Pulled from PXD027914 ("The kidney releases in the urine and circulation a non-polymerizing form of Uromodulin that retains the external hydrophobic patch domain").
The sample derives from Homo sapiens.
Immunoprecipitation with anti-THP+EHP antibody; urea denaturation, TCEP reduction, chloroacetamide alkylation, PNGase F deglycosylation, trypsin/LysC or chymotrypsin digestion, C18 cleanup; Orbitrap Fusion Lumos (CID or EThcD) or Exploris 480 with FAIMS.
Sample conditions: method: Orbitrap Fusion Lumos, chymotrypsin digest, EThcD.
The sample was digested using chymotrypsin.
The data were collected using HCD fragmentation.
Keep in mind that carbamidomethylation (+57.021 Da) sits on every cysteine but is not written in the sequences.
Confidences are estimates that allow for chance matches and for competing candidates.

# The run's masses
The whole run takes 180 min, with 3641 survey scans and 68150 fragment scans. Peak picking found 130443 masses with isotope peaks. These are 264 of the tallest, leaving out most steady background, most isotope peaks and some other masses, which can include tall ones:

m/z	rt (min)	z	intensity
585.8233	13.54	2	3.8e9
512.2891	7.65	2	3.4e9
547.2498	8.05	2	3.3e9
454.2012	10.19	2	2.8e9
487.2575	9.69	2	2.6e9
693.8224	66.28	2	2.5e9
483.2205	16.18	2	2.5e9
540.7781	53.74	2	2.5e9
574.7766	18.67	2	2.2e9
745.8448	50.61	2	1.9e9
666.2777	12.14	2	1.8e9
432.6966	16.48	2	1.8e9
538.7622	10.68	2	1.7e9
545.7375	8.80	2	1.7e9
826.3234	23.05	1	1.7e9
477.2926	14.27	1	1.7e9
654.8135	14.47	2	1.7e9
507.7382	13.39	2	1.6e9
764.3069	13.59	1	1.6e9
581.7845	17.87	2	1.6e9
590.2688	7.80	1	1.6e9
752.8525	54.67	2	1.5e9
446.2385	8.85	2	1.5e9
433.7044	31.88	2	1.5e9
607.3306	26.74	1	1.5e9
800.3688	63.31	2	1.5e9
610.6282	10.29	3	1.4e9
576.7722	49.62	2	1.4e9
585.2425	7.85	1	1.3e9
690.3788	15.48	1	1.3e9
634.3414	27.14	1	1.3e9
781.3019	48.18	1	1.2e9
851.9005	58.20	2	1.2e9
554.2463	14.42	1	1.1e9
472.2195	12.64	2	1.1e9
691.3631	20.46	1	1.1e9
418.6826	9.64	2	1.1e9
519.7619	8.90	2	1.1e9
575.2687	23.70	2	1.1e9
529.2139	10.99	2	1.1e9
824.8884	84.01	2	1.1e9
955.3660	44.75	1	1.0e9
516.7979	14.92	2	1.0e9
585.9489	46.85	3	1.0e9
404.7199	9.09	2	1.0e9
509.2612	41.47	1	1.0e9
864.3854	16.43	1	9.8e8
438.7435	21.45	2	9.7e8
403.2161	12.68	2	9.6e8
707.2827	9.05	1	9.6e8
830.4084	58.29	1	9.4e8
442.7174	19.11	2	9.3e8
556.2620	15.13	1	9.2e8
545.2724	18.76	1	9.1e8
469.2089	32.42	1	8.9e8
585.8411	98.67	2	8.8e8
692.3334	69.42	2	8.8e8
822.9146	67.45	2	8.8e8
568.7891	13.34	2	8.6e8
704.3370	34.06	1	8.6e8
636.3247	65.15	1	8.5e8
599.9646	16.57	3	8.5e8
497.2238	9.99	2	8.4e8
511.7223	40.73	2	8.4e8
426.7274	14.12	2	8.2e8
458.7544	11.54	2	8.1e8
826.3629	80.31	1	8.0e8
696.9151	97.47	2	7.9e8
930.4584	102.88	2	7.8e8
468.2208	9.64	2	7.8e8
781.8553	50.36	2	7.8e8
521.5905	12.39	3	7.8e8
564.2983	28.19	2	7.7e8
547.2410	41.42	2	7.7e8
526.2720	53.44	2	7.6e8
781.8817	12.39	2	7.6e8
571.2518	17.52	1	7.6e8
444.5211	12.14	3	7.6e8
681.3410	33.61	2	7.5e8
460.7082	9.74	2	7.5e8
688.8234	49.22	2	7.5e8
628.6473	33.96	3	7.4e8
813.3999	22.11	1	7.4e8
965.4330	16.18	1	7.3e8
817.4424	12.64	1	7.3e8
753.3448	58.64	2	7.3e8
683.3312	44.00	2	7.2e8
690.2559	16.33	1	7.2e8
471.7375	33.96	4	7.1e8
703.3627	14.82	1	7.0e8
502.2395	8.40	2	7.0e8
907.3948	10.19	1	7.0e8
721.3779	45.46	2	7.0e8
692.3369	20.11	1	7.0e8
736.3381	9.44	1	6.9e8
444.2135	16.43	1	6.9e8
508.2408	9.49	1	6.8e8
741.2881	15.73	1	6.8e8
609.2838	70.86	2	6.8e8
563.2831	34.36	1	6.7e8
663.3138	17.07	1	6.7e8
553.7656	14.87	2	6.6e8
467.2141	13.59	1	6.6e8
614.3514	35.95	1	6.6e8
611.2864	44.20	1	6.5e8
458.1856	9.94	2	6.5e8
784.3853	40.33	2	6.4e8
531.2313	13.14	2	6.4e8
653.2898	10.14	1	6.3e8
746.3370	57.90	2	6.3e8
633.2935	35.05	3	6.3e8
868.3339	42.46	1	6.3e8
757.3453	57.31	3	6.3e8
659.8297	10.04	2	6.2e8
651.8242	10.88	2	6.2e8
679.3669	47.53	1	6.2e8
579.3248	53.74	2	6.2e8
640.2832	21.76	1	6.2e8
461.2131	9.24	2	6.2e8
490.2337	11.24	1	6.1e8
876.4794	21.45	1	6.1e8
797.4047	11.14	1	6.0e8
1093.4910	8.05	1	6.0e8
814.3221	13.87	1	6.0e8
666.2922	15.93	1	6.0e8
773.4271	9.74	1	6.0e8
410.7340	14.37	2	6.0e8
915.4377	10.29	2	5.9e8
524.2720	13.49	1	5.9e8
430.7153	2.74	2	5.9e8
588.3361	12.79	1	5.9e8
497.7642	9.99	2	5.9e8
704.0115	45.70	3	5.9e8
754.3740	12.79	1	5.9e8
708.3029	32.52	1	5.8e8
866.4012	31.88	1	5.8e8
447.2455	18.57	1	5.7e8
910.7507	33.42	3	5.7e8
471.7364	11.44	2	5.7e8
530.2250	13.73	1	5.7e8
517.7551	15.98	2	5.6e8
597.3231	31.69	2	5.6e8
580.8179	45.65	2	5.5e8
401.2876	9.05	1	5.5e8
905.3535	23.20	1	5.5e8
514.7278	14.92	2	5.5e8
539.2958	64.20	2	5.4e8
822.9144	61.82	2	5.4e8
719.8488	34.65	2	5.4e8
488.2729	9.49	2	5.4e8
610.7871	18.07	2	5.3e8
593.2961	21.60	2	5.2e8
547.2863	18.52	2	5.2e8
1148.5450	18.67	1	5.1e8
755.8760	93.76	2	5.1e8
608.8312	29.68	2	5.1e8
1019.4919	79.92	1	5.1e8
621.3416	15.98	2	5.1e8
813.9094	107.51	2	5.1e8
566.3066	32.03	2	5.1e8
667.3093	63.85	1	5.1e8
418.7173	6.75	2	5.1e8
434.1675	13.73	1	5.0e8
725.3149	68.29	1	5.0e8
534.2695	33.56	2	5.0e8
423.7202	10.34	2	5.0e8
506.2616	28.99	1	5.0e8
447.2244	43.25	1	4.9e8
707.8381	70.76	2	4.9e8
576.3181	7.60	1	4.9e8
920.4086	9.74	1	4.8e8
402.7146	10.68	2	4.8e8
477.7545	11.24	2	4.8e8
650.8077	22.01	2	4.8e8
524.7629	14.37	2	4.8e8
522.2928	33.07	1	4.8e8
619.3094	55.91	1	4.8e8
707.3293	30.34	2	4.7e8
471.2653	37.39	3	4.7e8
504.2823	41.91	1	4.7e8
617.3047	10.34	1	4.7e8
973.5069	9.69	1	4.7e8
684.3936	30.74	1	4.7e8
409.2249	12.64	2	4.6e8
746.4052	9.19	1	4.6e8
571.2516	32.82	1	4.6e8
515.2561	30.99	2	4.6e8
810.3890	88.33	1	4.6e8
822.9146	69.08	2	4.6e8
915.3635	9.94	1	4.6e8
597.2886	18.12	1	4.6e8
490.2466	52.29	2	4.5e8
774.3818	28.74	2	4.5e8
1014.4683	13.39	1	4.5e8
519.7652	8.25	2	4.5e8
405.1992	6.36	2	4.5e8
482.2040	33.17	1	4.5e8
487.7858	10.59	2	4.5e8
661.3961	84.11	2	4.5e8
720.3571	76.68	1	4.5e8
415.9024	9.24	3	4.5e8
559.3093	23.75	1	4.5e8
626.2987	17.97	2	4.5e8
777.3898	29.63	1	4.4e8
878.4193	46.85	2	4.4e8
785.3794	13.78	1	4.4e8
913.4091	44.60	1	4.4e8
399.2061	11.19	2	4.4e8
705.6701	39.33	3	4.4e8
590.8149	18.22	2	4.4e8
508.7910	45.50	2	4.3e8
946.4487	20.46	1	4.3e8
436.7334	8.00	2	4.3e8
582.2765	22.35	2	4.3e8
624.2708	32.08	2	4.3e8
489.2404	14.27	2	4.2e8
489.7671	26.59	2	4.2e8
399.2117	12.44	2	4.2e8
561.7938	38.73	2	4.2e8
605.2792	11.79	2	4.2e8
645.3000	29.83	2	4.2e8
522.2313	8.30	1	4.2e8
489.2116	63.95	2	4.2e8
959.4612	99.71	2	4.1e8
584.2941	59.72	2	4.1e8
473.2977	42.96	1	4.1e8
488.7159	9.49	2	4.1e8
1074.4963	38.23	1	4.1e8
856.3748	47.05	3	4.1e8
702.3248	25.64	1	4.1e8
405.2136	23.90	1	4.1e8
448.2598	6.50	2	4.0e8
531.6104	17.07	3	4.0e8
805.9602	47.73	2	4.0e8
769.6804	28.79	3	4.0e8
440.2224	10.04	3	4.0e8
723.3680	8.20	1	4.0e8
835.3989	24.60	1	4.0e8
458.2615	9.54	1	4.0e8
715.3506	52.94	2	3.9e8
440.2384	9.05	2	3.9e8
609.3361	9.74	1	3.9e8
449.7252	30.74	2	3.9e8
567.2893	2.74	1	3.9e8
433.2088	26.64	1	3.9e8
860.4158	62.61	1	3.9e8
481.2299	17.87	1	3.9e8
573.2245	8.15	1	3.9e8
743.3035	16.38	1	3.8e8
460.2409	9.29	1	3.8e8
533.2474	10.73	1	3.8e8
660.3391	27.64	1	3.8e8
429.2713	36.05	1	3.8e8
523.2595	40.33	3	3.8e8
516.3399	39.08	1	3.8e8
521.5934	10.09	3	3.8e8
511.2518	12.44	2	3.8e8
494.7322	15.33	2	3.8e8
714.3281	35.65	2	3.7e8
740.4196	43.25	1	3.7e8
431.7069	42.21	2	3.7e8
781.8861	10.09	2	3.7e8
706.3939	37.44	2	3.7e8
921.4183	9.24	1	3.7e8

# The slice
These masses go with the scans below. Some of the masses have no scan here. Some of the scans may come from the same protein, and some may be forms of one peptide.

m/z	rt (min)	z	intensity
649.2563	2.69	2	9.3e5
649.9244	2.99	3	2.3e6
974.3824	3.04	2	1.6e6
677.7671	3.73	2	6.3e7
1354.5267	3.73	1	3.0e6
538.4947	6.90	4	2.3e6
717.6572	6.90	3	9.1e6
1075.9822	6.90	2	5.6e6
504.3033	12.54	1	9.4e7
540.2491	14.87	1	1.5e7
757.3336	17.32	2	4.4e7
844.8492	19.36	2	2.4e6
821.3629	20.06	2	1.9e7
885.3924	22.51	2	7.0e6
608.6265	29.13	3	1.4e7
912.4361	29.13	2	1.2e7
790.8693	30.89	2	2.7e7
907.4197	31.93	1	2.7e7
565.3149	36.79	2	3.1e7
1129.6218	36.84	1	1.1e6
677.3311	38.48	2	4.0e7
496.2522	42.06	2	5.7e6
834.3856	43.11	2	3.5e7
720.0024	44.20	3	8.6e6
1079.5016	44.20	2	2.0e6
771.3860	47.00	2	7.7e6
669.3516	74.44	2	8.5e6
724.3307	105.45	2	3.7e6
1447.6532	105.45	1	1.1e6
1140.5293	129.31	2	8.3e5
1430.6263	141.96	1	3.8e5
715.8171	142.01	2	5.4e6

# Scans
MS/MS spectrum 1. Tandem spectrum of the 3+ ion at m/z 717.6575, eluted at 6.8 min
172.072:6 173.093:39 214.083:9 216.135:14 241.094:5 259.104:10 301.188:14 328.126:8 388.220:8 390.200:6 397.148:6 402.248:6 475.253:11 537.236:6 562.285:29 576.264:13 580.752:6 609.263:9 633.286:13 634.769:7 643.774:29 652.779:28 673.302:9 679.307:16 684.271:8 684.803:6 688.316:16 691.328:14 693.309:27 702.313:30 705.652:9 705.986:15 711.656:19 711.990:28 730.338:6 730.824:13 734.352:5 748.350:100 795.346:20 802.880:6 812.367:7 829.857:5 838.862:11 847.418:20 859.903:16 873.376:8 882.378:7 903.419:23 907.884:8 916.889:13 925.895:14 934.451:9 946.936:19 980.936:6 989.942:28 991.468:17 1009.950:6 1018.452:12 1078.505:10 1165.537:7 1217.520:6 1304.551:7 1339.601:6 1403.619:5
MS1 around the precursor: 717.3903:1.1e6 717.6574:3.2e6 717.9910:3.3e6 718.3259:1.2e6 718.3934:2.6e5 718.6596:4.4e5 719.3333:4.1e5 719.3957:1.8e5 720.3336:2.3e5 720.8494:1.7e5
Peaks accounted for:
748.350  y8+
173.093  y2+
702.313  b17++
643.774  b16-H2O++
562.285  y6+
989.942  b23++
652.779  b16++
711.990  parent-NH3+++
693.309  b17-H2O++
903.419  y20++
847.418  y9+
795.346  b19++
946.936  y21++
711.656  parent-H2O+++
991.468  y11+
859.903  y19++
216.135  internal KS
925.895  b22++
691.328  y7+
301.188  y3+
916.889  b22-H2O++
730.824  b18++
1018.452  b24++
475.253  y5+
838.862  b20++
259.104  b4+
1078.505  y12+
609.263  b15++
934.451  y10+
328.126  b5-H2O+
873.376  b21-H2O++
388.220  y4+
684.271  b9+
1304.551  b16+
812.367  b10+
882.378  b21++
1165.537  y13+
802.880  y17++
1339.601  y15+
980.936  b23-H2O++
580.752  b14++
172.072  b3+
1217.520  b15+
537.236  b13++
730.338  y8-H2O+
390.200  internal KSSS
734.352  y16++
829.857  b20-H2O++
241.094  b4-H2O+
1403.619  b17+
Proposed peptides: {"GGGSSSGGHKSSSSGSVGESSSKGP": 0.99}
Protein: Keratin, type I cytoskeletal 10 (KRT10, P13645) (or a close relative), a common contaminant

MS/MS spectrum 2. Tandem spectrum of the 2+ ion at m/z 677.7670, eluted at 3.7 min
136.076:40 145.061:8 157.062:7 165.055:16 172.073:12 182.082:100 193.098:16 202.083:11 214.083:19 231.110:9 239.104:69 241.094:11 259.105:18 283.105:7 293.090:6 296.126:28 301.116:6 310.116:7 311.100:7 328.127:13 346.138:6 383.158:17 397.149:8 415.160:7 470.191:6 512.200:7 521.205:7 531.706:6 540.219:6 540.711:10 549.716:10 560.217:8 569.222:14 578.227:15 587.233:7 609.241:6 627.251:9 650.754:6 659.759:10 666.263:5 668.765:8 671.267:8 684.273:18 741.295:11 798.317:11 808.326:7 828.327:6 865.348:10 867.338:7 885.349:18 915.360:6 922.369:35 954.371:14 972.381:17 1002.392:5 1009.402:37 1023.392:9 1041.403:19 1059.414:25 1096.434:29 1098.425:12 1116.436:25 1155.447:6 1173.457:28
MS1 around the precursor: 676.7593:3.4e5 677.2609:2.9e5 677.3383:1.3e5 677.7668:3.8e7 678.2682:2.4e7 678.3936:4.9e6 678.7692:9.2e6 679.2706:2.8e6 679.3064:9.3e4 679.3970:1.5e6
Peaks accounted for:
182.082  y1+
239.104  y2+
136.076  Y immonium
1009.402  y12+
922.369  y11+
1096.434  y13+
1173.457  b16+
296.126  y3+
1116.436  b15+
1059.414  b14+
1041.403  b14-H2O+
684.273  b9+
885.349  b12+
259.105  b4+
972.381  b13+
383.158  y4+
578.227  b16-H2O++
954.371  b13-H2O+
328.127  b5-H2O+
1098.425  b15-H2O+
172.073  b3+
741.295  b10+
798.317  b11+
202.083  internal GGS
241.094  b4-H2O+
865.348  y10+
549.716  b15-H2O++
231.110  a4+
671.267  y8+
668.765  parent-H2O++
145.061  internal GS
808.326  y9+
587.233  b16++
867.338  b12-H2O+
521.205  b14-H2O++
415.160  b6-H2O+
470.191  y5+
1155.447  b16-H2O+
346.138  b5+
666.263  b9-H2O+
Proposed peptides: {"GGGSSSGGHGGSSSGGY": 0.99}
Protein: Keratin, type I cytoskeletal 10 (KRT10, P13645) (or a close relative), a common contaminant

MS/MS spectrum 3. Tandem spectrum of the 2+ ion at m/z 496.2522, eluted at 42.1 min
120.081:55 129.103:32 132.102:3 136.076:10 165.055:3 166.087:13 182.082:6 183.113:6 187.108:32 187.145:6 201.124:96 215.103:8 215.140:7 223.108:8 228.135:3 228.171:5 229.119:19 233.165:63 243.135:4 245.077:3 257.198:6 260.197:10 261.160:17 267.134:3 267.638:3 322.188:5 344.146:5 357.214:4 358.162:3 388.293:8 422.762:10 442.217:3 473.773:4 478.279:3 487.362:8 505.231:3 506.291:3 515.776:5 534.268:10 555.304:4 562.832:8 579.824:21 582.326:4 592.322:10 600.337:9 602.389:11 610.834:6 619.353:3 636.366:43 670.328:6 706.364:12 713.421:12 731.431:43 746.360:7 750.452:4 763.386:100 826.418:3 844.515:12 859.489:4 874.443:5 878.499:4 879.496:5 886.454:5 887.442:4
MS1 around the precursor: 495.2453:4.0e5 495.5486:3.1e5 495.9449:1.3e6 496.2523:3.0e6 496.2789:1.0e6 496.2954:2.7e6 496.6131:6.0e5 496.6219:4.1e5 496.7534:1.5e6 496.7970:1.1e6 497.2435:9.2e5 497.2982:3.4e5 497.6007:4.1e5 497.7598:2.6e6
Peaks accounted for:
763.386  y7+
201.124  a2+
120.081  F immonium
229.119  b2+
166.087  y1+
706.364  y6+
592.322  y5+
223.108  y2+
746.360  y7-NH3+
670.328  b6+
478.279  y4+
442.217  internal GNNR
826.418  b8+
Proposed peptides: {"DLGNNRVGF": 0.99}
Protein: Gastricsin (PGC, P20142)

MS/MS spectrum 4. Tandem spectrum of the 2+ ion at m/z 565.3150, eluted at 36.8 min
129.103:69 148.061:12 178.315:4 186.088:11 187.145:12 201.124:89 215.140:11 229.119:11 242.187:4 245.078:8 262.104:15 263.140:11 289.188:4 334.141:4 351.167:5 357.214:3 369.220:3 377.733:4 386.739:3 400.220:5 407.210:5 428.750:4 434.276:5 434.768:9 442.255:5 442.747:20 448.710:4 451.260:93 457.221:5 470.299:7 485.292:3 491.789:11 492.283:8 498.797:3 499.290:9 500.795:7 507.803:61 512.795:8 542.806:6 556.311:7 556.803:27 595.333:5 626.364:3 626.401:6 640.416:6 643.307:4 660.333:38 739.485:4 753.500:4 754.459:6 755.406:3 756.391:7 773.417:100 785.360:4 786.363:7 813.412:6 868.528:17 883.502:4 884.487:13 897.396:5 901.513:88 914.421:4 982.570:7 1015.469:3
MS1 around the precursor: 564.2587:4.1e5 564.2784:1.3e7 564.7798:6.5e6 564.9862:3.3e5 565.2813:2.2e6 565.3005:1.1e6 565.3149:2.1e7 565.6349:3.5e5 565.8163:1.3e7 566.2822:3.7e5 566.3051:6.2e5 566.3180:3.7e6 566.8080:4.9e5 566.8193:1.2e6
Peaks accounted for:
773.417  y6+
451.260  y7++
201.124  a2+
901.513  y7+
507.803  y8++
660.333  y5+
556.803  parent-NH3++
442.747  y7-NH3++
868.528  b7+
262.104  y2+
884.487  y7-NH3+
148.061  y1+
229.119  b2+
491.789  b8++
434.768  b7++
499.290  y8-NH3++
245.078  y2-NH3+
470.299  b4+
982.570  b8+
556.311  parent-H2O++
756.391  y6-NH3+
626.401  b5+
442.255  y7-H2O++
739.485  b6+
242.187  internal IK
643.307  y5-NH3+
883.502  y7-H2O+
755.406  y6-H2O+
498.797  y8-H2O++
357.214  b3+
Proposed peptides: {"DIKIRLENE": 0.99}
Protein: Keratin, type I cytoskeletal 10 (KRT10, P13645) (or a close relative), a common contaminant

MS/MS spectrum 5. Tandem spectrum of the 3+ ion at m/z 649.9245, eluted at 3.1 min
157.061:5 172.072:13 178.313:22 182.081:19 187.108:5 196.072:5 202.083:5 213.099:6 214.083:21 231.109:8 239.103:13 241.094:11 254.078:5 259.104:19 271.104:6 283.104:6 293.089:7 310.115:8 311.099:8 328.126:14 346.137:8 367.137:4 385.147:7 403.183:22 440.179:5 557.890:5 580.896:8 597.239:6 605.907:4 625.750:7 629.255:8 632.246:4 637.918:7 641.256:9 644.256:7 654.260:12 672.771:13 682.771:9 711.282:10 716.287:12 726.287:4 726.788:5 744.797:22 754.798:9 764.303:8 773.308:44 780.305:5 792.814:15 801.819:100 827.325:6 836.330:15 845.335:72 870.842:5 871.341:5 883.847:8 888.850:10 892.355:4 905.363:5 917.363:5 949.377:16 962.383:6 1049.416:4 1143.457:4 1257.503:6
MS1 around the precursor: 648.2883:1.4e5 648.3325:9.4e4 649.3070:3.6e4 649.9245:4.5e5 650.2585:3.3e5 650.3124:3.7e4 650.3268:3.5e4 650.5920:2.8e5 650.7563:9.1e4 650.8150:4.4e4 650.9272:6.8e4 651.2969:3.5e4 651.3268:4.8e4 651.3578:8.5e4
Peaks accounted for:
801.819  y21++
845.335  y22++
773.308  y20++
744.797  y19++
182.081  y1+
259.104  b4+
949.377  y12+
792.814  y21-H2O++
836.330  y22-H2O++
328.126  b5-H2O+
172.072  b3+
672.771  y17++
239.103  y2+
716.287  y18++
654.260  b18++
241.094  b4-H2O+
711.282  b20++
888.850  y23++
682.771  b19++
754.798  b21++
641.256  y8+
231.109  a4+
346.137  b5+
764.303  y20-H2O++
883.847  b25++
629.255  y16++
385.147  b6-H2O+
1257.503  y16+
440.179  y5+
917.363  y24++
202.083  internal GGS
1143.457  y14+
892.355  y11+
Proposed peptides: {"GGGSSGGGSSGGGHGGGHGGSSGGGY": 0.99}
Protein: Keratin, type I cytoskeletal 10 (KRT10, P13645) (or a close relative), a common contaminant

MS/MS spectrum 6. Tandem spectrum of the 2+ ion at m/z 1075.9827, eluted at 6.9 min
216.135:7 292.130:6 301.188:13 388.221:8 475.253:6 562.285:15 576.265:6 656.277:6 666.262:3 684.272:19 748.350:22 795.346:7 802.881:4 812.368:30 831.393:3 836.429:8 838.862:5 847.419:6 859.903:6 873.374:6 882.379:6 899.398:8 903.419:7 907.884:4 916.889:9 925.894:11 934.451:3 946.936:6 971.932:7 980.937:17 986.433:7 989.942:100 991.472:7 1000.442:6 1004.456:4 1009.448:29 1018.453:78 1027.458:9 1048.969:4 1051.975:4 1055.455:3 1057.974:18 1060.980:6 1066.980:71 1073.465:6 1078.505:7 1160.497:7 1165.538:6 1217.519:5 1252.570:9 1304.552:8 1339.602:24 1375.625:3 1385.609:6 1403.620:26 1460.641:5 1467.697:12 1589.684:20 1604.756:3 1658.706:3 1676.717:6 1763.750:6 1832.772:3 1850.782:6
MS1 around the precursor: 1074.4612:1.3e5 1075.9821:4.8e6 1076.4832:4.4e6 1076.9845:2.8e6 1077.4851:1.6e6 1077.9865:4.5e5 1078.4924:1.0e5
The same neutral mass as scan 1, in a different charge state and at about the same time. Recurring here: scan 1's y11+, y12+, y13+, y15+, y17++, y19++, y20++ and y21++.
Peaks accounted for:
989.942  b23++
1018.453  b24++
1066.980  parent-H2O++
812.368  b10+
1009.448  b24-H2O++
1403.620  b17+
1339.602  y15+
748.350  y8+
1589.684  b19+
684.272  b9+
980.937  b23-H2O++
562.285  y6+
301.188  y3+
1467.697  y16+
925.894  b22++
1252.570  y14+
916.889  b22-H2O++
1304.552  b16+
899.398  b11+
388.221  y4+
903.419  y20++
1160.497  b14+
991.472  y11+
1078.505  y12+
986.433  b12+
216.135  internal KS
795.346  b19++
1165.538  y13+
1676.717  b20+
946.936  y21++
1073.465  b13+
1850.782  b22+
847.419  y9+
859.903  y19++
1385.609  b17-H2O+
1763.750  b21+
882.379  b21++
475.253  y5+
873.374  b21-H2O++
656.277  a9+
1217.519  b15+
1460.641  b18+
838.862  b20++
802.881  y17++
1604.756  y17+
934.451  y10+
1832.772  b22-H2O+
831.393  y18++
1375.625  a17+
1658.706  b20-H2O+
666.262  b9-H2O+
1055.455  b13-H2O+
Proposed peptides: {"GGGSSSGGHKSSSSGSVGESSSKGP": 0.99}
Protein: Keratin, type I cytoskeletal 10 (KRT10, P13645) (or a close relative), a common contaminant

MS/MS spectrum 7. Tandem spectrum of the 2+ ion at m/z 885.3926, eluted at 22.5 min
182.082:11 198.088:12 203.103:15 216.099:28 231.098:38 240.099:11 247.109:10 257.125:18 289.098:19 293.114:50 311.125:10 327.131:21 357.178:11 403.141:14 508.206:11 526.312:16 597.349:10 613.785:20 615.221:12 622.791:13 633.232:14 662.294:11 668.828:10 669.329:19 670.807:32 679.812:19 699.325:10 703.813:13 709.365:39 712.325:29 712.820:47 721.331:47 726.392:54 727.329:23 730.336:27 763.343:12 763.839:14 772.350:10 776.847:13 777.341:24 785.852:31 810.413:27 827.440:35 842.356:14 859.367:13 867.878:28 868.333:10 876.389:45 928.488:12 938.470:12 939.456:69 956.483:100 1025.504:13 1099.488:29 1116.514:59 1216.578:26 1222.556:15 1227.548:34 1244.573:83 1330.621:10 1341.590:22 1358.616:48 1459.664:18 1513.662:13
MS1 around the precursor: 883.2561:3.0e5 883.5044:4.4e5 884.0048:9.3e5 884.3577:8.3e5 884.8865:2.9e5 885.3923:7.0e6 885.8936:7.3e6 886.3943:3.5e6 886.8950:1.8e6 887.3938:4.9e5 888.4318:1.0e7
Peaks accounted for:
956.483  b8+
1244.573  b10+
939.456  b8-NH3+
1116.514  b9+
726.392  b6+
293.114  y2-H2O+
1358.616  b11+
721.331  b12-H2O++
876.389  parent-H2O++
709.365  b6-NH3+
231.098  internal ET
827.440  b7+
1227.548  b10-NH3+
670.807  b11-H2O++
785.852  b13-H2O++
1099.488  b9-NH3+
216.099  internal NT
810.413  b7-NH3+
730.336  b12++
1216.578  a10+
1341.590  b11-NH3+
613.785  b10-H2O++
679.812  b11++
289.098  internal CQ
257.125  b2+
1459.664  b12+
526.312  b4+
203.103  internal ET-CO
403.141  internal CQN
622.791  b10++
1513.662  y12+
198.088  internal NT-H2O
928.488  a8+
938.470  b8-H2O+
182.082  y1+
240.099  b2-NH3+
508.206  y4-H2O+
311.125  y2+
597.349  b5+
1330.621  a11+
Proposed peptides: {"QQIRAETECQNTEY": 0.99}
Protein: Keratin, type I cytoskeletal 10 (KRT10, P13645) (or a close relative), a common contaminant

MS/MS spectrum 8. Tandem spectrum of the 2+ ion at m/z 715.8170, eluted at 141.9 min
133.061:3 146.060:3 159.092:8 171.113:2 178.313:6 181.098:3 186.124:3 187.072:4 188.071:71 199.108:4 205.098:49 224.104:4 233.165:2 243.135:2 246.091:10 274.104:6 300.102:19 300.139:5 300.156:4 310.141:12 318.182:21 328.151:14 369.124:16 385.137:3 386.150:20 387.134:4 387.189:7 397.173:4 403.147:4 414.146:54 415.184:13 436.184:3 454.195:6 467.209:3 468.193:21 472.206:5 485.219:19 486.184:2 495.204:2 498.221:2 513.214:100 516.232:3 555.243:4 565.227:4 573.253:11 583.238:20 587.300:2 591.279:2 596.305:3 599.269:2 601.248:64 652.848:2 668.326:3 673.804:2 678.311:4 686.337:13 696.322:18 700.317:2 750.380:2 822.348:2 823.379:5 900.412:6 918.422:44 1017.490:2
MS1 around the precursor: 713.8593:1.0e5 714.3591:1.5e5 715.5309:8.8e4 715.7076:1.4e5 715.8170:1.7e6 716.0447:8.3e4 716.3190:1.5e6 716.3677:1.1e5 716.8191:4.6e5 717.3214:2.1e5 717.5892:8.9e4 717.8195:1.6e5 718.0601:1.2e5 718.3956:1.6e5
Peaks accounted for:
513.214  b5+
601.248  internal PTESGE
414.146  b4+
205.098  y1+
918.422  y8+
318.182  y2+
386.150  a4+
300.102  b3+
485.219  a5+
328.151  internal PTE
415.184  internal PTES
310.141  internal PTE-H2O
246.091  internal MN
159.092  W immonium
387.189  internal SGEL
900.412  y8-H2O+
274.104  internal ESG
472.206  internal PTESG
187.072  internal GE
199.108  internal PT
403.147  internal ESGE
300.156  internal GEL
181.098  internal PT-H2O
591.279  y5+
243.135  internal EL
495.204  b5-H2O+
171.113  internal PT-CO
822.348  b8-H2O+
1017.490  y9+
Proposed peptides: {"(pyro)-QGMNVPTESGELW": 0.99}
Protein: Pepsin A-5 (PGA5, P0DJD9)

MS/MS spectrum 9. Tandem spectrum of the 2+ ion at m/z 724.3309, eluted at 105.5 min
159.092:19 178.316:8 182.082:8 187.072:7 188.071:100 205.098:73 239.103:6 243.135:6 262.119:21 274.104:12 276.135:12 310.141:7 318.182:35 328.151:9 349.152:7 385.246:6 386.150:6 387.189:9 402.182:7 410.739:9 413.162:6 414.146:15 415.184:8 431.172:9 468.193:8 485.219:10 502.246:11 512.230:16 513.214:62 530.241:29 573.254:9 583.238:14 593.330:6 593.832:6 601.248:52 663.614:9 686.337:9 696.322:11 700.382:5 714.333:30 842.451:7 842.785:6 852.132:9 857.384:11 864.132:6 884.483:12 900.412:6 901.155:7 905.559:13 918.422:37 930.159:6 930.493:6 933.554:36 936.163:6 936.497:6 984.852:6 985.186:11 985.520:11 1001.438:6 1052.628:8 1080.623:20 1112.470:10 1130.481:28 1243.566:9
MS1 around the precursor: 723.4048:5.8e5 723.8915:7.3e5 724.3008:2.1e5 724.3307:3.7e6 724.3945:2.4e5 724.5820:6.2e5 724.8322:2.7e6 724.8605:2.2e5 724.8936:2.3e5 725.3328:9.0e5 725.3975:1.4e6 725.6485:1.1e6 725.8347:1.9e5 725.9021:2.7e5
Compared with scan 8, the neutral mass is about 17.03 Da heavier. The peaks in common include that scan's y1+, y2+ and y8+. Shifted by that mass: that scan's b4+ to 431.172, b5+ to 530.241.
Peaks accounted for:
205.098  y1+
513.214  b5-NH3+
601.248  internal PTESGE
918.422  y8+
318.182  y2+
530.241  b5+
1130.481  b11+
159.092  W immonium
512.230  b5-H2O+
414.146  b4-NH3+
274.104  internal ESG
502.246  a5+
857.384  b8+
1112.470  b11-H2O+
387.189  internal SGEL
1243.566  b12+
328.151  internal PTE
431.172  b4+
415.184  internal PTES
402.182  internal GMNV
310.141  internal PTE-H2O
900.412  y8-H2O+
413.162  b4-H2O+
1001.438  b10+
Proposed peptides: {"QGMNVPTESGELW": 0.99}
Protein: Pepsin A-5 (PGA5, P0DJD9)

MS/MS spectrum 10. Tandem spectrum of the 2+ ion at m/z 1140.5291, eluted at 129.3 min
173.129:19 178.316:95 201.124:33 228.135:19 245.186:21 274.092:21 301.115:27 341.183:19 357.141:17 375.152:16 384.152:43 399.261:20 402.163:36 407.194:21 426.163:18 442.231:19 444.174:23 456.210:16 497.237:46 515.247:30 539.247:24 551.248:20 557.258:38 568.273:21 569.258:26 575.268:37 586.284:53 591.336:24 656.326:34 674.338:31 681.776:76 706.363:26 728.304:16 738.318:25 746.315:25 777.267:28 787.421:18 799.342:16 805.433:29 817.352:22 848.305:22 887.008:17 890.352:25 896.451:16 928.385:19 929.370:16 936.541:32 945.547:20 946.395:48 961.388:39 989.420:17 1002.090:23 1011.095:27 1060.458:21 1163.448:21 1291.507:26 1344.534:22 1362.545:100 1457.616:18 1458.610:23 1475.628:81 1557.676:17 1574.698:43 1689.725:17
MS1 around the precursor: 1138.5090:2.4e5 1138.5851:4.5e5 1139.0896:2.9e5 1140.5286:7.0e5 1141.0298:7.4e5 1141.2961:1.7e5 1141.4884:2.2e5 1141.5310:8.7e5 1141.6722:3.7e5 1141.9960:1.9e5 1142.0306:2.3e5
Peaks accounted for:
1362.545  b13+
1475.628  b14+
586.284  b6+
946.395  b9+
497.237  b5-H2O+
384.152  b4-H2O+
1574.698  b15+
402.163  b4+
201.124  internal SL
515.247  b5+
805.433  y8+
301.115  b3+
1291.507  b12+
569.258  b6-NH3+
706.363  y7+
746.315  b7+
591.336  y6+
1458.610  b14-NH3+
817.352  b8+
1344.534  b13-H2O+
568.273  b6-H2O+
245.186  y2+
1163.448  b11+
173.129  internal SL-CO
928.385  b9-H2O+
787.421  y8-H2O+
1457.616  b14-H2O+
1689.725  b16+
1557.676  b15-NH3+
799.342  b8-H2O+
929.370  b9-NH3+
728.304  b7-H2O+
375.152  internal DTGT
Proposed peptides: {"NGETIACAEGCQAIVDTGTSLL": 0.99}
Protein: Pepsin A-5 (PGA5, P0DJD9)

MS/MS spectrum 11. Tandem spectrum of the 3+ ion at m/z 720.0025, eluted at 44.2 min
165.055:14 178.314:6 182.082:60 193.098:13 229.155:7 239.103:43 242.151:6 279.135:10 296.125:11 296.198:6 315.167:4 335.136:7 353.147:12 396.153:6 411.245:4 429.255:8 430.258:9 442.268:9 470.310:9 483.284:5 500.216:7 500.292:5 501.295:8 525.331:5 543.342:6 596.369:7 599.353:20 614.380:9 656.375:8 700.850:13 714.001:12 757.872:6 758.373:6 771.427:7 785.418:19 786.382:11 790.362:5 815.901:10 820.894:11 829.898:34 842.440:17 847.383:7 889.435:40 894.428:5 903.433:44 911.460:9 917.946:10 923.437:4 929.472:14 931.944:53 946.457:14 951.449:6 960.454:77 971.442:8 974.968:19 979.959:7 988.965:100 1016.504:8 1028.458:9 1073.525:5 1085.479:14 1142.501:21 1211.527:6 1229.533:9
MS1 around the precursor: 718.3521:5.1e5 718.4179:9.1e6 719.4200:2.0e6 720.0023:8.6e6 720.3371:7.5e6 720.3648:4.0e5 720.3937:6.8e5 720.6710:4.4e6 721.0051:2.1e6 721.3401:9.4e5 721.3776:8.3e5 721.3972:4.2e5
Peaks accounted for:
988.965  b23++
960.454  b22++
182.082  y1+
931.944  b21++
903.433  b20++
239.103  y2+
829.898  b19++
1142.501  y14+
599.353  b5+
785.418  b7+
842.440  b8+
929.472  b9+
1085.479  y13+
700.850  b15++
353.147  y4+
714.001  parent-H2O+++
296.125  y3+
820.894  b19-H2O++
786.382  b18++
1229.533  y15+
1028.458  y12+
470.310  b4+
911.460  b9-H2O+
656.375  b6+
1016.504  b10+
971.442  y11+
500.216  y5+
979.959  b23-H2O++
335.136  y4-H2O+
758.373  b17++ 13C
951.449  b22-H2O++
757.872  b17++
1211.527  y15-H2O+
894.428  b20-H2O++
1073.525  b11+
923.437  b21-NH3++
Proposed peptides: {"RSLLEGEGSSGGGGRGGGSFGGGY": 0.99}
Protein: Keratin, type I cytoskeletal 10 (KRT10, P13645) (or a close relative), a common contaminant

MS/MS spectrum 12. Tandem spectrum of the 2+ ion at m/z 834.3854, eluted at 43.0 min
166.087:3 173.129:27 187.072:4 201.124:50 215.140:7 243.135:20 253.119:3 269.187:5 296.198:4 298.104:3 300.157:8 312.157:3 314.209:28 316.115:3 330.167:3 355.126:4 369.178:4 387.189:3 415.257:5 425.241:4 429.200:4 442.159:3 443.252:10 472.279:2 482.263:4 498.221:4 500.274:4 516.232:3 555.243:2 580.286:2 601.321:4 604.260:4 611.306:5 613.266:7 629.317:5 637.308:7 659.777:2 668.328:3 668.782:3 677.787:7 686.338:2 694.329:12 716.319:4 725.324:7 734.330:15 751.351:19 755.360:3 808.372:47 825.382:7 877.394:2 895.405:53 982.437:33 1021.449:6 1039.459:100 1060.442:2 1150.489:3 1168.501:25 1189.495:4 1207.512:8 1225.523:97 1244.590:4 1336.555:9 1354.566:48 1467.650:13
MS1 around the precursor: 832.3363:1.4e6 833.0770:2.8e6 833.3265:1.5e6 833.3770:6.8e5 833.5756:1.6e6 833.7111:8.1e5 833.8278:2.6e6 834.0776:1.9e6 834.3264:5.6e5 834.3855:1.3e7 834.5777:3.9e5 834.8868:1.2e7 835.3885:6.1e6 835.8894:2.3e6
Peaks accounted for:
1039.459  y13+
1225.523  y15+
895.405  y11+
201.124  b2+
1354.566  y16+
808.372  y10+
982.437  y12+
314.209  b3+
173.129  a2+
1168.501  y14+
243.135  internal LE
751.351  y9+
734.330  y17++
1467.650  y17+
694.329  y8+
443.252  b4+
1336.555  y16-H2O+
1207.512  y15-H2O+
300.157  internal LEG
725.324  y17-H2O++
613.266  y15++
637.308  y7+
677.787  y16++
825.382  parent-H2O++
215.140  internal LE-CO
1021.449  y13-H2O+
629.317  b6+
415.257  a4+
611.306  b6-H2O+
604.260  y15-H2O++
1244.590  b14+
429.200  internal LEGE
296.198  b3-H2O+
500.274  b5+
482.263  b5-H2O+
425.241  b4-H2O+
187.072  internal EG
601.321  a6+
166.087  y1+
298.104  internal EGE-H2O
253.119  y2+
316.115  internal EGE
1150.489  y14-H2O+
668.782  y16-H2O++
668.328  b7-H2O+
755.360  b8-H2O+
472.279  a5+
686.338  b7+
877.394  y11-H2O+
580.286  y6+
Proposed peptides: {"SLLEGEGSSGGGGRGGGSF": 0.99}
Protein: Keratin, type I cytoskeletal 10 (KRT10, P13645) (or a close relative), a common contaminant

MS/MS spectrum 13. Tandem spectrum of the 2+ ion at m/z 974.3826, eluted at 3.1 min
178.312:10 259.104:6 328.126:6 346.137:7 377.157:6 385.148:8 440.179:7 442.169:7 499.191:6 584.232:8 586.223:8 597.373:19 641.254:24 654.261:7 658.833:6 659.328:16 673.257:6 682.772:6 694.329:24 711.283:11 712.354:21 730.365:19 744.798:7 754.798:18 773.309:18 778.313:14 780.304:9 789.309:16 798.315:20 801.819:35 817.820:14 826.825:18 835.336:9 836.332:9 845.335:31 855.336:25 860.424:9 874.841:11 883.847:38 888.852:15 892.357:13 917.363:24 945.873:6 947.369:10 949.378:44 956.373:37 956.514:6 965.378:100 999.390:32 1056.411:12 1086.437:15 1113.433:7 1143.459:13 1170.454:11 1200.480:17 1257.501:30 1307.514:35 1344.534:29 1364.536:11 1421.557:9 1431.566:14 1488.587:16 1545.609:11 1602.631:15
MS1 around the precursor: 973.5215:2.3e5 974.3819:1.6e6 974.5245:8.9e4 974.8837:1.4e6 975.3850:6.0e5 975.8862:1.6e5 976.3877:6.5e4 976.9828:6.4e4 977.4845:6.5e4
The same neutral mass as scan 5, in a different charge state and at about the same time. The peaks in common include that scan's y14+, y16+, y19++, y20++, y21++, y22++, y23++ and y24++.
Peaks accounted for:
965.378  parent-H2O++
949.378  y12+
883.847  b25++
1307.514  b18+
801.819  y21++
999.390  b14+
845.335  y22++
1257.501  y16+
1344.534  y17+
855.336  b24++
641.254  y8+
917.363  y24++
798.315  b22++
826.825  b23++
754.798  b21++
773.309  y20++
1200.480  y15+
1488.587  y19+
789.309  b22-H2O++
1602.631  y21+
1086.437  y13+
888.852  y23++
817.820  b23-H2O++
1431.566  y18+
778.313  y9+
892.357  y11+
1143.459  y14+
1056.411  b15+
1545.609  y20+
711.283  b20++
1170.454  b17+
1364.536  b19+
874.841  b25-H2O++
836.332  y22-H2O++
1421.557  b20+
835.336  y10+
586.223  b9-H2O+
385.148  b6-H2O+
584.232  y7+
744.798  y19++
440.179  y5+
654.261  b18++
442.169  b7-H2O+
346.137  b5+
1113.433  b16+
328.126  b5-H2O+
259.104  b4+
682.772  b19++
673.257  b10-H2O+
945.873  y25++
499.191  b8-H2O+
Proposed peptides: {"GGGSSGGGSSGGGHGGGHGGSSGGGY": 0.99}
Protein: Keratin, type I cytoskeletal 10 (KRT10, P13645) (or a close relative), a common contaminant

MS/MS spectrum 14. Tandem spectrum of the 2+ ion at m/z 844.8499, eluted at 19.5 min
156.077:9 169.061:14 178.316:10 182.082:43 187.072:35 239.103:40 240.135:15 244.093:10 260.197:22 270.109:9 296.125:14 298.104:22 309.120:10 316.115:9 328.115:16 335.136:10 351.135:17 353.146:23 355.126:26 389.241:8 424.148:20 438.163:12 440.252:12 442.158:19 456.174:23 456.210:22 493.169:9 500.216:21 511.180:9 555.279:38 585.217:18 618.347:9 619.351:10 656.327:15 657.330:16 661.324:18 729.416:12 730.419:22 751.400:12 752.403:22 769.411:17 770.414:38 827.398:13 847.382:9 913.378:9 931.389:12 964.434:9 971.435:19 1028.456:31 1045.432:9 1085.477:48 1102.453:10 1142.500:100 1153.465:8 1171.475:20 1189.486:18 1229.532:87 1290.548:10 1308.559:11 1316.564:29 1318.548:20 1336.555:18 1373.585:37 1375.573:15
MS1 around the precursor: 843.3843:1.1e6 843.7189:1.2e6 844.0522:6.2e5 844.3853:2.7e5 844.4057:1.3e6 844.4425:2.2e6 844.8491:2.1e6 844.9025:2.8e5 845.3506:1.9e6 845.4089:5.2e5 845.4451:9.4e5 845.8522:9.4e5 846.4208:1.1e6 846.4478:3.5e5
Relative to scan 11, this peptide measures about 469.30 Da lighter. Recurring here: that scan's y3+, y4+, y5+, y11+, y12+, y13+, y14+ and y15+. Moved by the same mass: that scan's b6+ to 187.072 (b2+ here), b7+ to 316.115 (b3+ here).
Peaks accounted for:
1142.500  y14+
1229.532  y15+
1085.477  y13+
182.082  y1+
239.103  y2+
1373.585  y17+
187.072  b2+
1028.456  y12+
1316.564  y16+
355.126  b4-H2O+
353.146  y4+
298.104  b3-H2O+
500.216  y5+
1171.475  b15-H2O+
1318.548  b16-H2O+
971.435  y11+
442.158  b5-H2O+
1336.555  b16+
1189.486  b15+
1375.573  b17-H2O+
296.125  y3+
169.061  b2-H2O+
931.389  b11+
1308.559  a16+
244.093  internal GEG
1102.453  b14+
335.136  y4-H2O+
316.115  b3+
913.378  b11-H2O+
1045.432  b13+
Proposed peptides: {"EGEGSSGGGGRGGGSFGGGY": 0.99}
Protein: Keratin, type I cytoskeletal 10 (KRT10, P13645) (or a close relative), a common contaminant

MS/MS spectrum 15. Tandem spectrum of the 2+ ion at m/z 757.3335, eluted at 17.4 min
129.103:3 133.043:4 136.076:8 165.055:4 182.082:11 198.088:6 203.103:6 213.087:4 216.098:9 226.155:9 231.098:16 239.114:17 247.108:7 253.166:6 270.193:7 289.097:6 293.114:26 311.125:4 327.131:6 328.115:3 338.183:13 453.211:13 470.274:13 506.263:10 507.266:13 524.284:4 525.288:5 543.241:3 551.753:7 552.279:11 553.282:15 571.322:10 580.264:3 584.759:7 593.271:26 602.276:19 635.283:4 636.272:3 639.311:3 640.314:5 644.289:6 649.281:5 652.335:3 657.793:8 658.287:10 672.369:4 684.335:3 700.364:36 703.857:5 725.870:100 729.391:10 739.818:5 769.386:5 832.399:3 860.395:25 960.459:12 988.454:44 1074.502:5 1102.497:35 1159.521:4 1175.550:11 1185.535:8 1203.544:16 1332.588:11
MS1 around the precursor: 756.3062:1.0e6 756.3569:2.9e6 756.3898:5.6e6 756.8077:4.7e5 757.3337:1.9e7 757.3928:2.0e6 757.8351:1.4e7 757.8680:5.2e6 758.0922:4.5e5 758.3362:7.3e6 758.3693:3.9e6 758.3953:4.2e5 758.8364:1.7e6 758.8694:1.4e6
Relative to scan 7, this peptide measures about 256.12 Da lighter. The peaks in common include scan 7's y1+ and y2+. Shifted by that mass: scan 7's b4+ to 270.193 (b2+ here), b6+ to 470.274 (b4+ here), b7+ to 571.322 (b5+ here), b8+ to 700.364 (b6+ here), b9+ to 860.395 (b7+ here).
Peaks accounted for:
988.454  b8+
700.364  b6+
1102.497  b9+
593.271  b10-H2O++
293.114  y2-H2O+
860.395  b7+
602.276  b10++
1203.544  b10+
231.098  internal ET
470.274  b4+
960.459  a8+
1175.550  a10+
1332.588  b11+
182.082  y1+
571.322  b5+
658.287  b11-NH3++
216.098  internal NT
136.076  Y immonium
1185.535  b10-H2O+
657.793  b11-H2O++
551.753  b9++
270.193  b2+
203.103  internal ET-CO
198.088  internal NT-H2O
289.097  internal CQ
253.166  b2-NH3+
1074.502  a9+
213.087  internal ET-H2O
133.043  C(cam) immonium
672.369  a6+
311.125  y2+
832.399  a7+
543.241  b9-NH3++
Proposed peptides: {"IRAETECQNTEY": 0.99}
Protein: Keratin, type I cytoskeletal 10 (KRT10, P13645) (or a close relative), a common contaminant

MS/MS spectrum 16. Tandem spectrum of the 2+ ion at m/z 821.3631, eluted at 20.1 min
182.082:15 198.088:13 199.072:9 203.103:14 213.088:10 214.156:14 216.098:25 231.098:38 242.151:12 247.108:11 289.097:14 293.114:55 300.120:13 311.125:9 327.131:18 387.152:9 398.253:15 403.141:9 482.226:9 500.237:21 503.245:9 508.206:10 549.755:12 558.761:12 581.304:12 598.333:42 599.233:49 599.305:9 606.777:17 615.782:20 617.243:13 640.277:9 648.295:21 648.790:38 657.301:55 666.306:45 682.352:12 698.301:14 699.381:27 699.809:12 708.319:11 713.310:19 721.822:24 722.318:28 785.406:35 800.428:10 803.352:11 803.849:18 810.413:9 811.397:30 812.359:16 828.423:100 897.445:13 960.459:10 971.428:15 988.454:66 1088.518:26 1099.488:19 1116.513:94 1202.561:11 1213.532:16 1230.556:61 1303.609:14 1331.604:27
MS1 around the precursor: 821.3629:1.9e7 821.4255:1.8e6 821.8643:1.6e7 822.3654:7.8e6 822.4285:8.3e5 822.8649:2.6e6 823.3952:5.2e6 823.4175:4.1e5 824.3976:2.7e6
Compared with scan 7, this peptide measures about 128.06 Da lighter. Recurring here: scan 7's y1+ and y2+. Moved by the same mass: that scan's b4+ to 398.253 (b3+ here), b6+ to 598.333 (b5+ here), b7+ to 699.381 (b6+ here), b8+ to 828.423 (b7+ here), b9+ to 988.454 (b8+ here).
Peaks accounted for:
828.423  b7+
1116.513  b9+
988.454  b8+
1230.556  b10+
657.301  b11-H2O++
293.114  y2-H2O+
666.306  b11++
598.333  b5+
231.098  internal ET
811.397  b7-NH3+
722.318  b12-NH3++
1331.604  b11+
699.381  b6+
1088.518  a9+
216.098  internal NT
721.822  b12-H2O++
615.782  b10++
1099.488  b9-NH3+
606.777  b10-H2O++
812.359  parent-H2O++
1213.532  b10-NH3+
971.428  b8-NH3+
182.082  y1+
398.253  b3+
214.156  a2+
1303.609  a11+
289.097  internal CQ
203.103  internal ET-CO
198.088  internal NT-H2O
242.151  b2+
549.755  b9-H2O++
558.761  b9++
682.352  b6-NH3+
581.304  b5-NH3+
1202.561  a10+
213.088  internal ET-H2O
960.459  a8+
800.428  a7+
508.206  y4-H2O+
311.125  y2+
810.413  b7-H2O+
403.141  internal CQN
Proposed peptides: {"QIRAETECQNTEY": 0.99}
Protein: Keratin, type I cytoskeletal 10 (KRT10, P13645) (or a close relative), a common contaminant

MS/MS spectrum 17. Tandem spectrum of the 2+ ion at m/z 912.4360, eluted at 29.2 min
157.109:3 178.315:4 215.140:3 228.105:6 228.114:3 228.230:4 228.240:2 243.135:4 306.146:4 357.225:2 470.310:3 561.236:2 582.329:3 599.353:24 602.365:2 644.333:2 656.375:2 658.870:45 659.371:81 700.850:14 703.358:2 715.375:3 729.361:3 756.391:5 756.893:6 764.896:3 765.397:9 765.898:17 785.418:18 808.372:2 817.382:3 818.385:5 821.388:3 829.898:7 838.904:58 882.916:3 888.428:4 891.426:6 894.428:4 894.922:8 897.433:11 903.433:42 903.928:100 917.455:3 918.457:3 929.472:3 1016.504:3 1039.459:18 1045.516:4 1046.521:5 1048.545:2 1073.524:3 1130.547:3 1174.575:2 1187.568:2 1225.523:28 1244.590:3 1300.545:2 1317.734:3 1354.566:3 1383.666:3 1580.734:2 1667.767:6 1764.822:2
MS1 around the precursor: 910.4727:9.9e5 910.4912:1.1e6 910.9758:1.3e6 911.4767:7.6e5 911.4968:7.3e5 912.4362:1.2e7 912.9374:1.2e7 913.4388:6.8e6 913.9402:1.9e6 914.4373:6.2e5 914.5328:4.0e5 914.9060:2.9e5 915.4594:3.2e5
Against scan 12, this peptide measures about 156.10 Da heavier. The peaks in common include scan 12's y10+, y13+, y15+ and y16+. Moved by the same mass: that scan's b2+ to 357.225 (b3+ here), b3+ to 470.310 (b4+ here), b4+ to 599.353 (b5+ here), b5+ to 656.375 (b6+ here), b6+ to 785.418 (b7+ here).
Peaks accounted for:
903.928  parent-NH3++
903.433  parent-H2O++
1225.523  y15+
599.353  b5+
1039.459  y13+
785.418  b7+
700.850  b15++
829.898  b19++
1667.767  y19+
243.135  internal LE
1383.666  b15-NH3+
1354.566  y16+
1016.504  b10+
470.310  b4+
929.472  b9+
821.388  b19-NH3++
1130.547  b12+
215.140  internal LE-CO
1244.590  b14+
582.329  b5-NH3+
1073.524  b11+
729.361  b16++
1187.568  b13+
808.372  y10+
1580.734  y18+
656.375  b6+
357.225  b3+
Proposed peptides: {"RSLLEGEGSSGGGGRGGGSF": 0.99}
Protein: Keratin, type I cytoskeletal 10 (KRT10, P13645) (or a close relative), a common contaminant

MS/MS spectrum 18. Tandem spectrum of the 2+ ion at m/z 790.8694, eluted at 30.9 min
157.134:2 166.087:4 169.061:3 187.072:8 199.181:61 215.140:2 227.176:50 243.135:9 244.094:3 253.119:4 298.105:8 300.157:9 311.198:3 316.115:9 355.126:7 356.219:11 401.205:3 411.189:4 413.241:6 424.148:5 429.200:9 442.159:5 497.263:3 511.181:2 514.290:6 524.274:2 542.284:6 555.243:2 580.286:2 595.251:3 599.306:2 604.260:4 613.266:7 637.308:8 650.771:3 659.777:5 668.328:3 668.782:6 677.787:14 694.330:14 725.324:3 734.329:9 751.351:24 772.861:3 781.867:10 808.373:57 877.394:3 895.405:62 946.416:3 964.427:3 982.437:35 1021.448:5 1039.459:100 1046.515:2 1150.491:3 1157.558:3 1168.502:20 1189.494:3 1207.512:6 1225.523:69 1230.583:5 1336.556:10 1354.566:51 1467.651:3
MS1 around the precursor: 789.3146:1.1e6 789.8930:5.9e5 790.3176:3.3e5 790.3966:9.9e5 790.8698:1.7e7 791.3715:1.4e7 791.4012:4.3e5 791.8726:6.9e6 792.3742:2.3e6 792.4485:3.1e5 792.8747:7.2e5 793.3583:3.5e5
Compared with scan 12, this peptide measures about 87.03 Da lighter. Recurring here: that scan's y13+, y14+, y15+, y15++, y16+, y16++, y17+ and y17++. Moved by the same mass: scan 12's b3+ to 227.176 (b2+ here), b4+ to 356.219 (b3+ here), b5+ to 413.241 (b4+ here), b6+ to 542.284 (b5+ here), b7+ to 599.306 (b6+ here).
Peaks accounted for:
1039.459  y13+
1225.523  y15+
895.405  y11+
199.181  a2+
808.373  y10+
1354.566  y16+
227.176  b2+
982.437  y12+
751.351  y9+
1168.502  y14+
694.330  y8+
677.787  y16++
356.219  b3+
1336.556  y16-H2O+
781.867  parent-H2O++
429.200  internal LEGE
243.135  internal LE
300.157  internal LEG
734.329  y17++
316.115  internal EGE
187.072  internal EG
637.308  y7+
298.105  internal EGE-H2O
613.266  y15++
413.241  b4+
514.290  a5+
542.284  b5+
1207.512  y15-H2O+
668.782  y16-H2O++
1021.448  y13-H2O+
604.260  y15-H2O++
166.087  y1+
253.119  y2+
725.324  y17-H2O++
668.328  b7-H2O+
1467.651  y17+
877.394  y11-H2O+
1157.558  b13+
244.094  internal GEG
169.061  internal EG-H2O
964.427  y12-H2O+
1150.491  y14-H2O+
215.140  internal LE-CO
524.274  b5-H2O+
580.286  y6+
599.306  b6+
Proposed peptides: {"LLEGEGSSGGGGRGGGSF": 0.99}
Protein: Keratin, type I cytoskeletal 10 (KRT10, P13645) (or a close relative), a common contaminant

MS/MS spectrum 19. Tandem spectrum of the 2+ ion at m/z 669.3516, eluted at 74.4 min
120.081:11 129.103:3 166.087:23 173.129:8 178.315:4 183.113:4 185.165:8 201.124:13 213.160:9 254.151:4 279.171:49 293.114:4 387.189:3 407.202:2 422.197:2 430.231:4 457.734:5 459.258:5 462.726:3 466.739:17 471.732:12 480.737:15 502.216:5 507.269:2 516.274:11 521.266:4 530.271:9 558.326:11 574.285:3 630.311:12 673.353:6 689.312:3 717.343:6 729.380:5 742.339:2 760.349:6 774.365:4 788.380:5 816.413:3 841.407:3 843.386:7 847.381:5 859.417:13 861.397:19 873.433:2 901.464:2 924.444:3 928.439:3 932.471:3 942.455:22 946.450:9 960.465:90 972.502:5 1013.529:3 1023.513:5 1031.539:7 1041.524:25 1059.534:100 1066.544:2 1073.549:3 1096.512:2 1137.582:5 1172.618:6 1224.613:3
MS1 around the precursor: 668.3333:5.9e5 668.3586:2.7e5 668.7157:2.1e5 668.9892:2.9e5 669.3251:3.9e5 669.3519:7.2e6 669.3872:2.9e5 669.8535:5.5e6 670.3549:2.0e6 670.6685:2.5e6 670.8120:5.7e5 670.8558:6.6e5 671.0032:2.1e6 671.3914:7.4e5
Peaks accounted for:
1059.534  b11+
960.465  b10+
279.171  y2+
1041.524  b11-H2O+
166.087  y1+
942.455  b10-H2O+
861.397  b9+
480.737  b10++
201.124  b2+
471.732  b10-H2O++
630.311  b6+
120.081  F immonium
213.160  internal VI
530.271  b11++
173.129  a2+
185.165  internal VI-CO
1031.539  a11+
843.386  b9-H2O+
1172.618  b12+
717.343  b7+
1137.582  y11+
502.216  b5+
254.151  b3-H2O+
183.113  b2-H2O+
521.266  b11-H2O++
774.365  b8+
932.471  a10+
1224.613  y12+
387.189  b4+
422.197  b9-H2O++
1066.544  y10+
Proposed peptides: {"LSADDKSGSVVIF": 0.99}
Protein: Pepsin A-5 (PGA5, P0DJD9)

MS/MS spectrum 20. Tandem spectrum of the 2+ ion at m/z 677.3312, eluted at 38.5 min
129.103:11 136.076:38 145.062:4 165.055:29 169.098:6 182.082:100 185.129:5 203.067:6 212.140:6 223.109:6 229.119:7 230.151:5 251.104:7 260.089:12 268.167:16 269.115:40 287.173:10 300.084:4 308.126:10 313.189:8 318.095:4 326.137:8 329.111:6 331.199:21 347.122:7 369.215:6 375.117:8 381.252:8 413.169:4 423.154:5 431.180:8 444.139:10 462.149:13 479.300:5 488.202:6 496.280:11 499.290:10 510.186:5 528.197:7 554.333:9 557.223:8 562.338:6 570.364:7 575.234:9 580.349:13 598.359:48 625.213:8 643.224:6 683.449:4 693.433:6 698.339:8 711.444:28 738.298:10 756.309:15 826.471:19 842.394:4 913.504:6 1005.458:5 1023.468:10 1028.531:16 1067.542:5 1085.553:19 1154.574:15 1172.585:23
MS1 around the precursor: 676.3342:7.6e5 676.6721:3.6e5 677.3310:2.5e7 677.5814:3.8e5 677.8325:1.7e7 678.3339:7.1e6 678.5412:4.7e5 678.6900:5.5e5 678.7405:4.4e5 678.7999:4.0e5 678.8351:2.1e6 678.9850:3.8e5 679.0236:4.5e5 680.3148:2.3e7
Peaks accounted for:
182.082  y1+
598.359  b6+
269.115  y2+
136.076  Y immonium
711.444  b7+
1172.585  b12+
331.199  b3+
826.471  b8+
1085.553  b11+
1028.531  b10+
268.167  internal PAV
756.309  y7+
1154.574  b12-H2O+
580.349  b6-H2O+
260.089  internal SDG
496.280  internal PAVLD
499.290  b5+
738.298  y7-H2O+
1023.468  y10+
308.126  y3-H2O+
431.180  internal LDSD
375.117  internal DSDG
326.137  y3+
625.213  y6-H2O+
313.189  b3-H2O+
381.252  internal PAVL
347.122  internal SDGS
229.119  internal LD
251.104  y2-H2O+
570.364  a6+
528.197  y5+
203.067  internal DS
913.504  b9+
693.433  b7-H2O+
212.140  b2-H2O+
643.224  y6+
169.098  internal PA
369.215  internal TPAV
230.151  b2+
510.186  y5-H2O+
1067.542  b11-H2O+
423.154  y4-H2O+
1005.458  y10-H2O+
145.062  internal GS
683.449  a7+
300.084  internal DSD-H2O
318.095  internal DSD
Proposed peptides: {"KTTPAVLDSDGSY": 0.99}

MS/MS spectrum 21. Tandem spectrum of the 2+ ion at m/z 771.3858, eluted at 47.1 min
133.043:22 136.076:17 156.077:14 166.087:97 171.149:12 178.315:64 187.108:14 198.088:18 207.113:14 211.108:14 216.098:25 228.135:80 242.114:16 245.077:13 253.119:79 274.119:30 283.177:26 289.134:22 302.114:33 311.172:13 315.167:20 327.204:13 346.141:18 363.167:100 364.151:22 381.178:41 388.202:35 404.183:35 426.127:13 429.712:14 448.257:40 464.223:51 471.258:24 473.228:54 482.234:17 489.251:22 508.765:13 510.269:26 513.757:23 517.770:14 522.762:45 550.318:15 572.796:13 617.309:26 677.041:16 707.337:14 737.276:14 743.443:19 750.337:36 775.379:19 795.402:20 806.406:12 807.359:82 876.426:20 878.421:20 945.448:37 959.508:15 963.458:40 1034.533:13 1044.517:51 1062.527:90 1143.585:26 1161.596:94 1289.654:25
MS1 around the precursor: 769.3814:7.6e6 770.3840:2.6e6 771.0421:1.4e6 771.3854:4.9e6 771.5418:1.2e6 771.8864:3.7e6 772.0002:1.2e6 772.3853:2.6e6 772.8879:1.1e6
Peaks accounted for:
363.167  y3-H2O+
166.087  y1+
1161.596  b11+
1062.527  b10+
228.135  internal VQ
253.119  y2+
473.228  b9-H2O++
1044.517  b10-H2O+
522.762  b10-H2O++
381.178  y3+
963.458  b9+
945.448  b9-H2O+
388.202  b3+
1143.585  b11-H2O+
617.309  b5+
216.098  internal QS
1289.654  b12+
489.251  b4+
133.043  a1+
289.134  b2+
364.151  y3-NH3+
315.167  internal VQS
876.426  b8+
775.379  b7+
198.088  internal QS-H2O
482.234  b9++
187.108  internal SV
429.712  b8-H2O++
1034.533  a10+
327.204  internal VVQ
Proposed peptides: {"CKVTQGTTSVVQSF": 0.99}

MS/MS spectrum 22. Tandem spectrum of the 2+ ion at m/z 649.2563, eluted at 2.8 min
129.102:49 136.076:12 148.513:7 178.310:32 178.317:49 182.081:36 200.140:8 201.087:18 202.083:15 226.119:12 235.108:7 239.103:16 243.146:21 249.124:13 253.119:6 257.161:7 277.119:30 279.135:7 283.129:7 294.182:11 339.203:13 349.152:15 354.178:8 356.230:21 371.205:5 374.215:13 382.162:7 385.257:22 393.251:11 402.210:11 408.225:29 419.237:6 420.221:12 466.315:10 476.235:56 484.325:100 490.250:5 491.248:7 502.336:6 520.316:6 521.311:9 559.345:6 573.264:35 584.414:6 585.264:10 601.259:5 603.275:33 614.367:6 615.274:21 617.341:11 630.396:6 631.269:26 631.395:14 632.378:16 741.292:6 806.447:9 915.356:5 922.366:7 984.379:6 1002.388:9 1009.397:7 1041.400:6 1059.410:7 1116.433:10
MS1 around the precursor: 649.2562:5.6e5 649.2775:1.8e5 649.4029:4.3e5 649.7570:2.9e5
Compared with scan 2, this peptide measures about 57.02 Da lighter. The peaks in common include that scan's y1+, y2+, y11+ and y12+. Shifted by that mass: scan 2's b4+ to 202.083 (b3+ here), b11+ to 741.292 (b10+ here), b13+ to 915.356 (b12+ here), b14+ to 1002.388 (b13+ here), b15+ to 1059.410 (b14+ here).
Peaks accounted for:
182.081  y1+
239.103  y2+
202.083  b3+
136.076  Y immonium
1116.433  b15+
1002.388  b13+
922.366  y11+
1009.397  y12+
1059.410  b14+
1041.400  b14-H2O+
984.379  b13-H2O+
741.292  b10+
915.356  b12+
Proposed peptides: {"GGSSSGGHGGSSSGGY": 0.90}
Protein: Keratin, type I cytoskeletal 10 (KRT10, P13645) (or a close relative), a common contaminant

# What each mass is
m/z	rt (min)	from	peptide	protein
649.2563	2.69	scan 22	GGSSSGGHGGSSSGGY	KRT10 (or a close relative), a contaminant
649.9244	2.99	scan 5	GGGSSGGGSSGGGHGGGHGGSSGGGY	KRT10 (or a close relative), a contaminant
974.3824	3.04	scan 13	GGGSSGGGSSGGGHGGGHGGSSGGGY	KRT10 (or a close relative), a contaminant
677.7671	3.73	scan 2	GGGSSSGGHGGSSSGGY	KRT10 (or a close relative), a contaminant
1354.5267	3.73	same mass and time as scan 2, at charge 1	GGGSSSGGHGGSSSGGY	KRT10 (or a close relative), a contaminant
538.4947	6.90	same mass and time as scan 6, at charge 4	GGGSSSGGHKSSSSGSVGESSSKGP	KRT10 (or a close relative), a contaminant
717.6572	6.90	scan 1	GGGSSSGGHKSSSSGSVGESSSKGP	KRT10 (or a close relative), a contaminant
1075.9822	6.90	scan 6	GGGSSSGGHKSSSSGSVGESSSKGP	KRT10 (or a close relative), a contaminant
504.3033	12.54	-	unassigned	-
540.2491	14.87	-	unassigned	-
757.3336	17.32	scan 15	IRAETECQNTEY	KRT10 (or a close relative), a contaminant
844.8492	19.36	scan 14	EGEGSSGGGGRGGGSFGGGY	KRT10 (or a close relative), a contaminant
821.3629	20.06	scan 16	QIRAETECQNTEY	KRT10 (or a close relative), a contaminant
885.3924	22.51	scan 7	QQIRAETECQNTEY	KRT10 (or a close relative), a contaminant
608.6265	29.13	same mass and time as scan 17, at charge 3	RSLLEGEGSSGGGGRGGGSF	KRT10 (or a close relative), a contaminant
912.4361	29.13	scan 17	RSLLEGEGSSGGGGRGGGSF	KRT10 (or a close relative), a contaminant
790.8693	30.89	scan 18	LLEGEGSSGGGGRGGGSF	KRT10 (or a close relative), a contaminant
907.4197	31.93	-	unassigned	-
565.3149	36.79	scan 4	DIKIRLENE	KRT10 (or a close relative), a contaminant
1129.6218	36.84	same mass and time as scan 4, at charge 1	DIKIRLENE	KRT10 (or a close relative), a contaminant
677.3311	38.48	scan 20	KTTPAVLDSDGSY	-
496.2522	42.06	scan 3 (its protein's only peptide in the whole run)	DLGNNRVGF	PGC (rests on one peptide)
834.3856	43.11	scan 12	SLLEGEGSSGGGGRGGGSF	KRT10 (or a close relative), a contaminant
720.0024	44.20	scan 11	RSLLEGEGSSGGGGRGGGSFGGGY	KRT10 (or a close relative), a contaminant
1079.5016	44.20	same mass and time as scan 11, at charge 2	RSLLEGEGSSGGGGRGGGSFGGGY	KRT10 (or a close relative), a contaminant
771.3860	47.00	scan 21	CKVTQGTTSVVQSF	-
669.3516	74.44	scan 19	LSADDKSGSVVIF	PGA5
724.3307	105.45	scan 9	QGMNVPTESGELW	PGA5
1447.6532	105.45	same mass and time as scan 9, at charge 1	QGMNVPTESGELW	PGA5
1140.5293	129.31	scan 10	NGETIACAEGCQAIVDTGTSLL	PGA5
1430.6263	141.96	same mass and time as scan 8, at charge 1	(pyro)-QGMNVPTESGELW	PGA5
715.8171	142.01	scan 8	(pyro)-QGMNVPTESGELW	PGA5

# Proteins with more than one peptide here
- Scans 1, 2, 4, 5, 6, 7, 11, 12, 13, 14, 15, 16, 17, 18 and 22: 13 peptides of Keratin, type I cytoskeletal 10 (KRT10, P13645), a common contaminant. These scans cover residues 419-432, 437-445, 450-499, 514-530 and 558-582 of its 584 residues.
- Scans 8, 9, 10 and 19: 3 peptides of Pepsin A-5 (PGA5, P0DJD9). These scans cover residues 217-229, 262-283 and 349-361 of its 388 residues.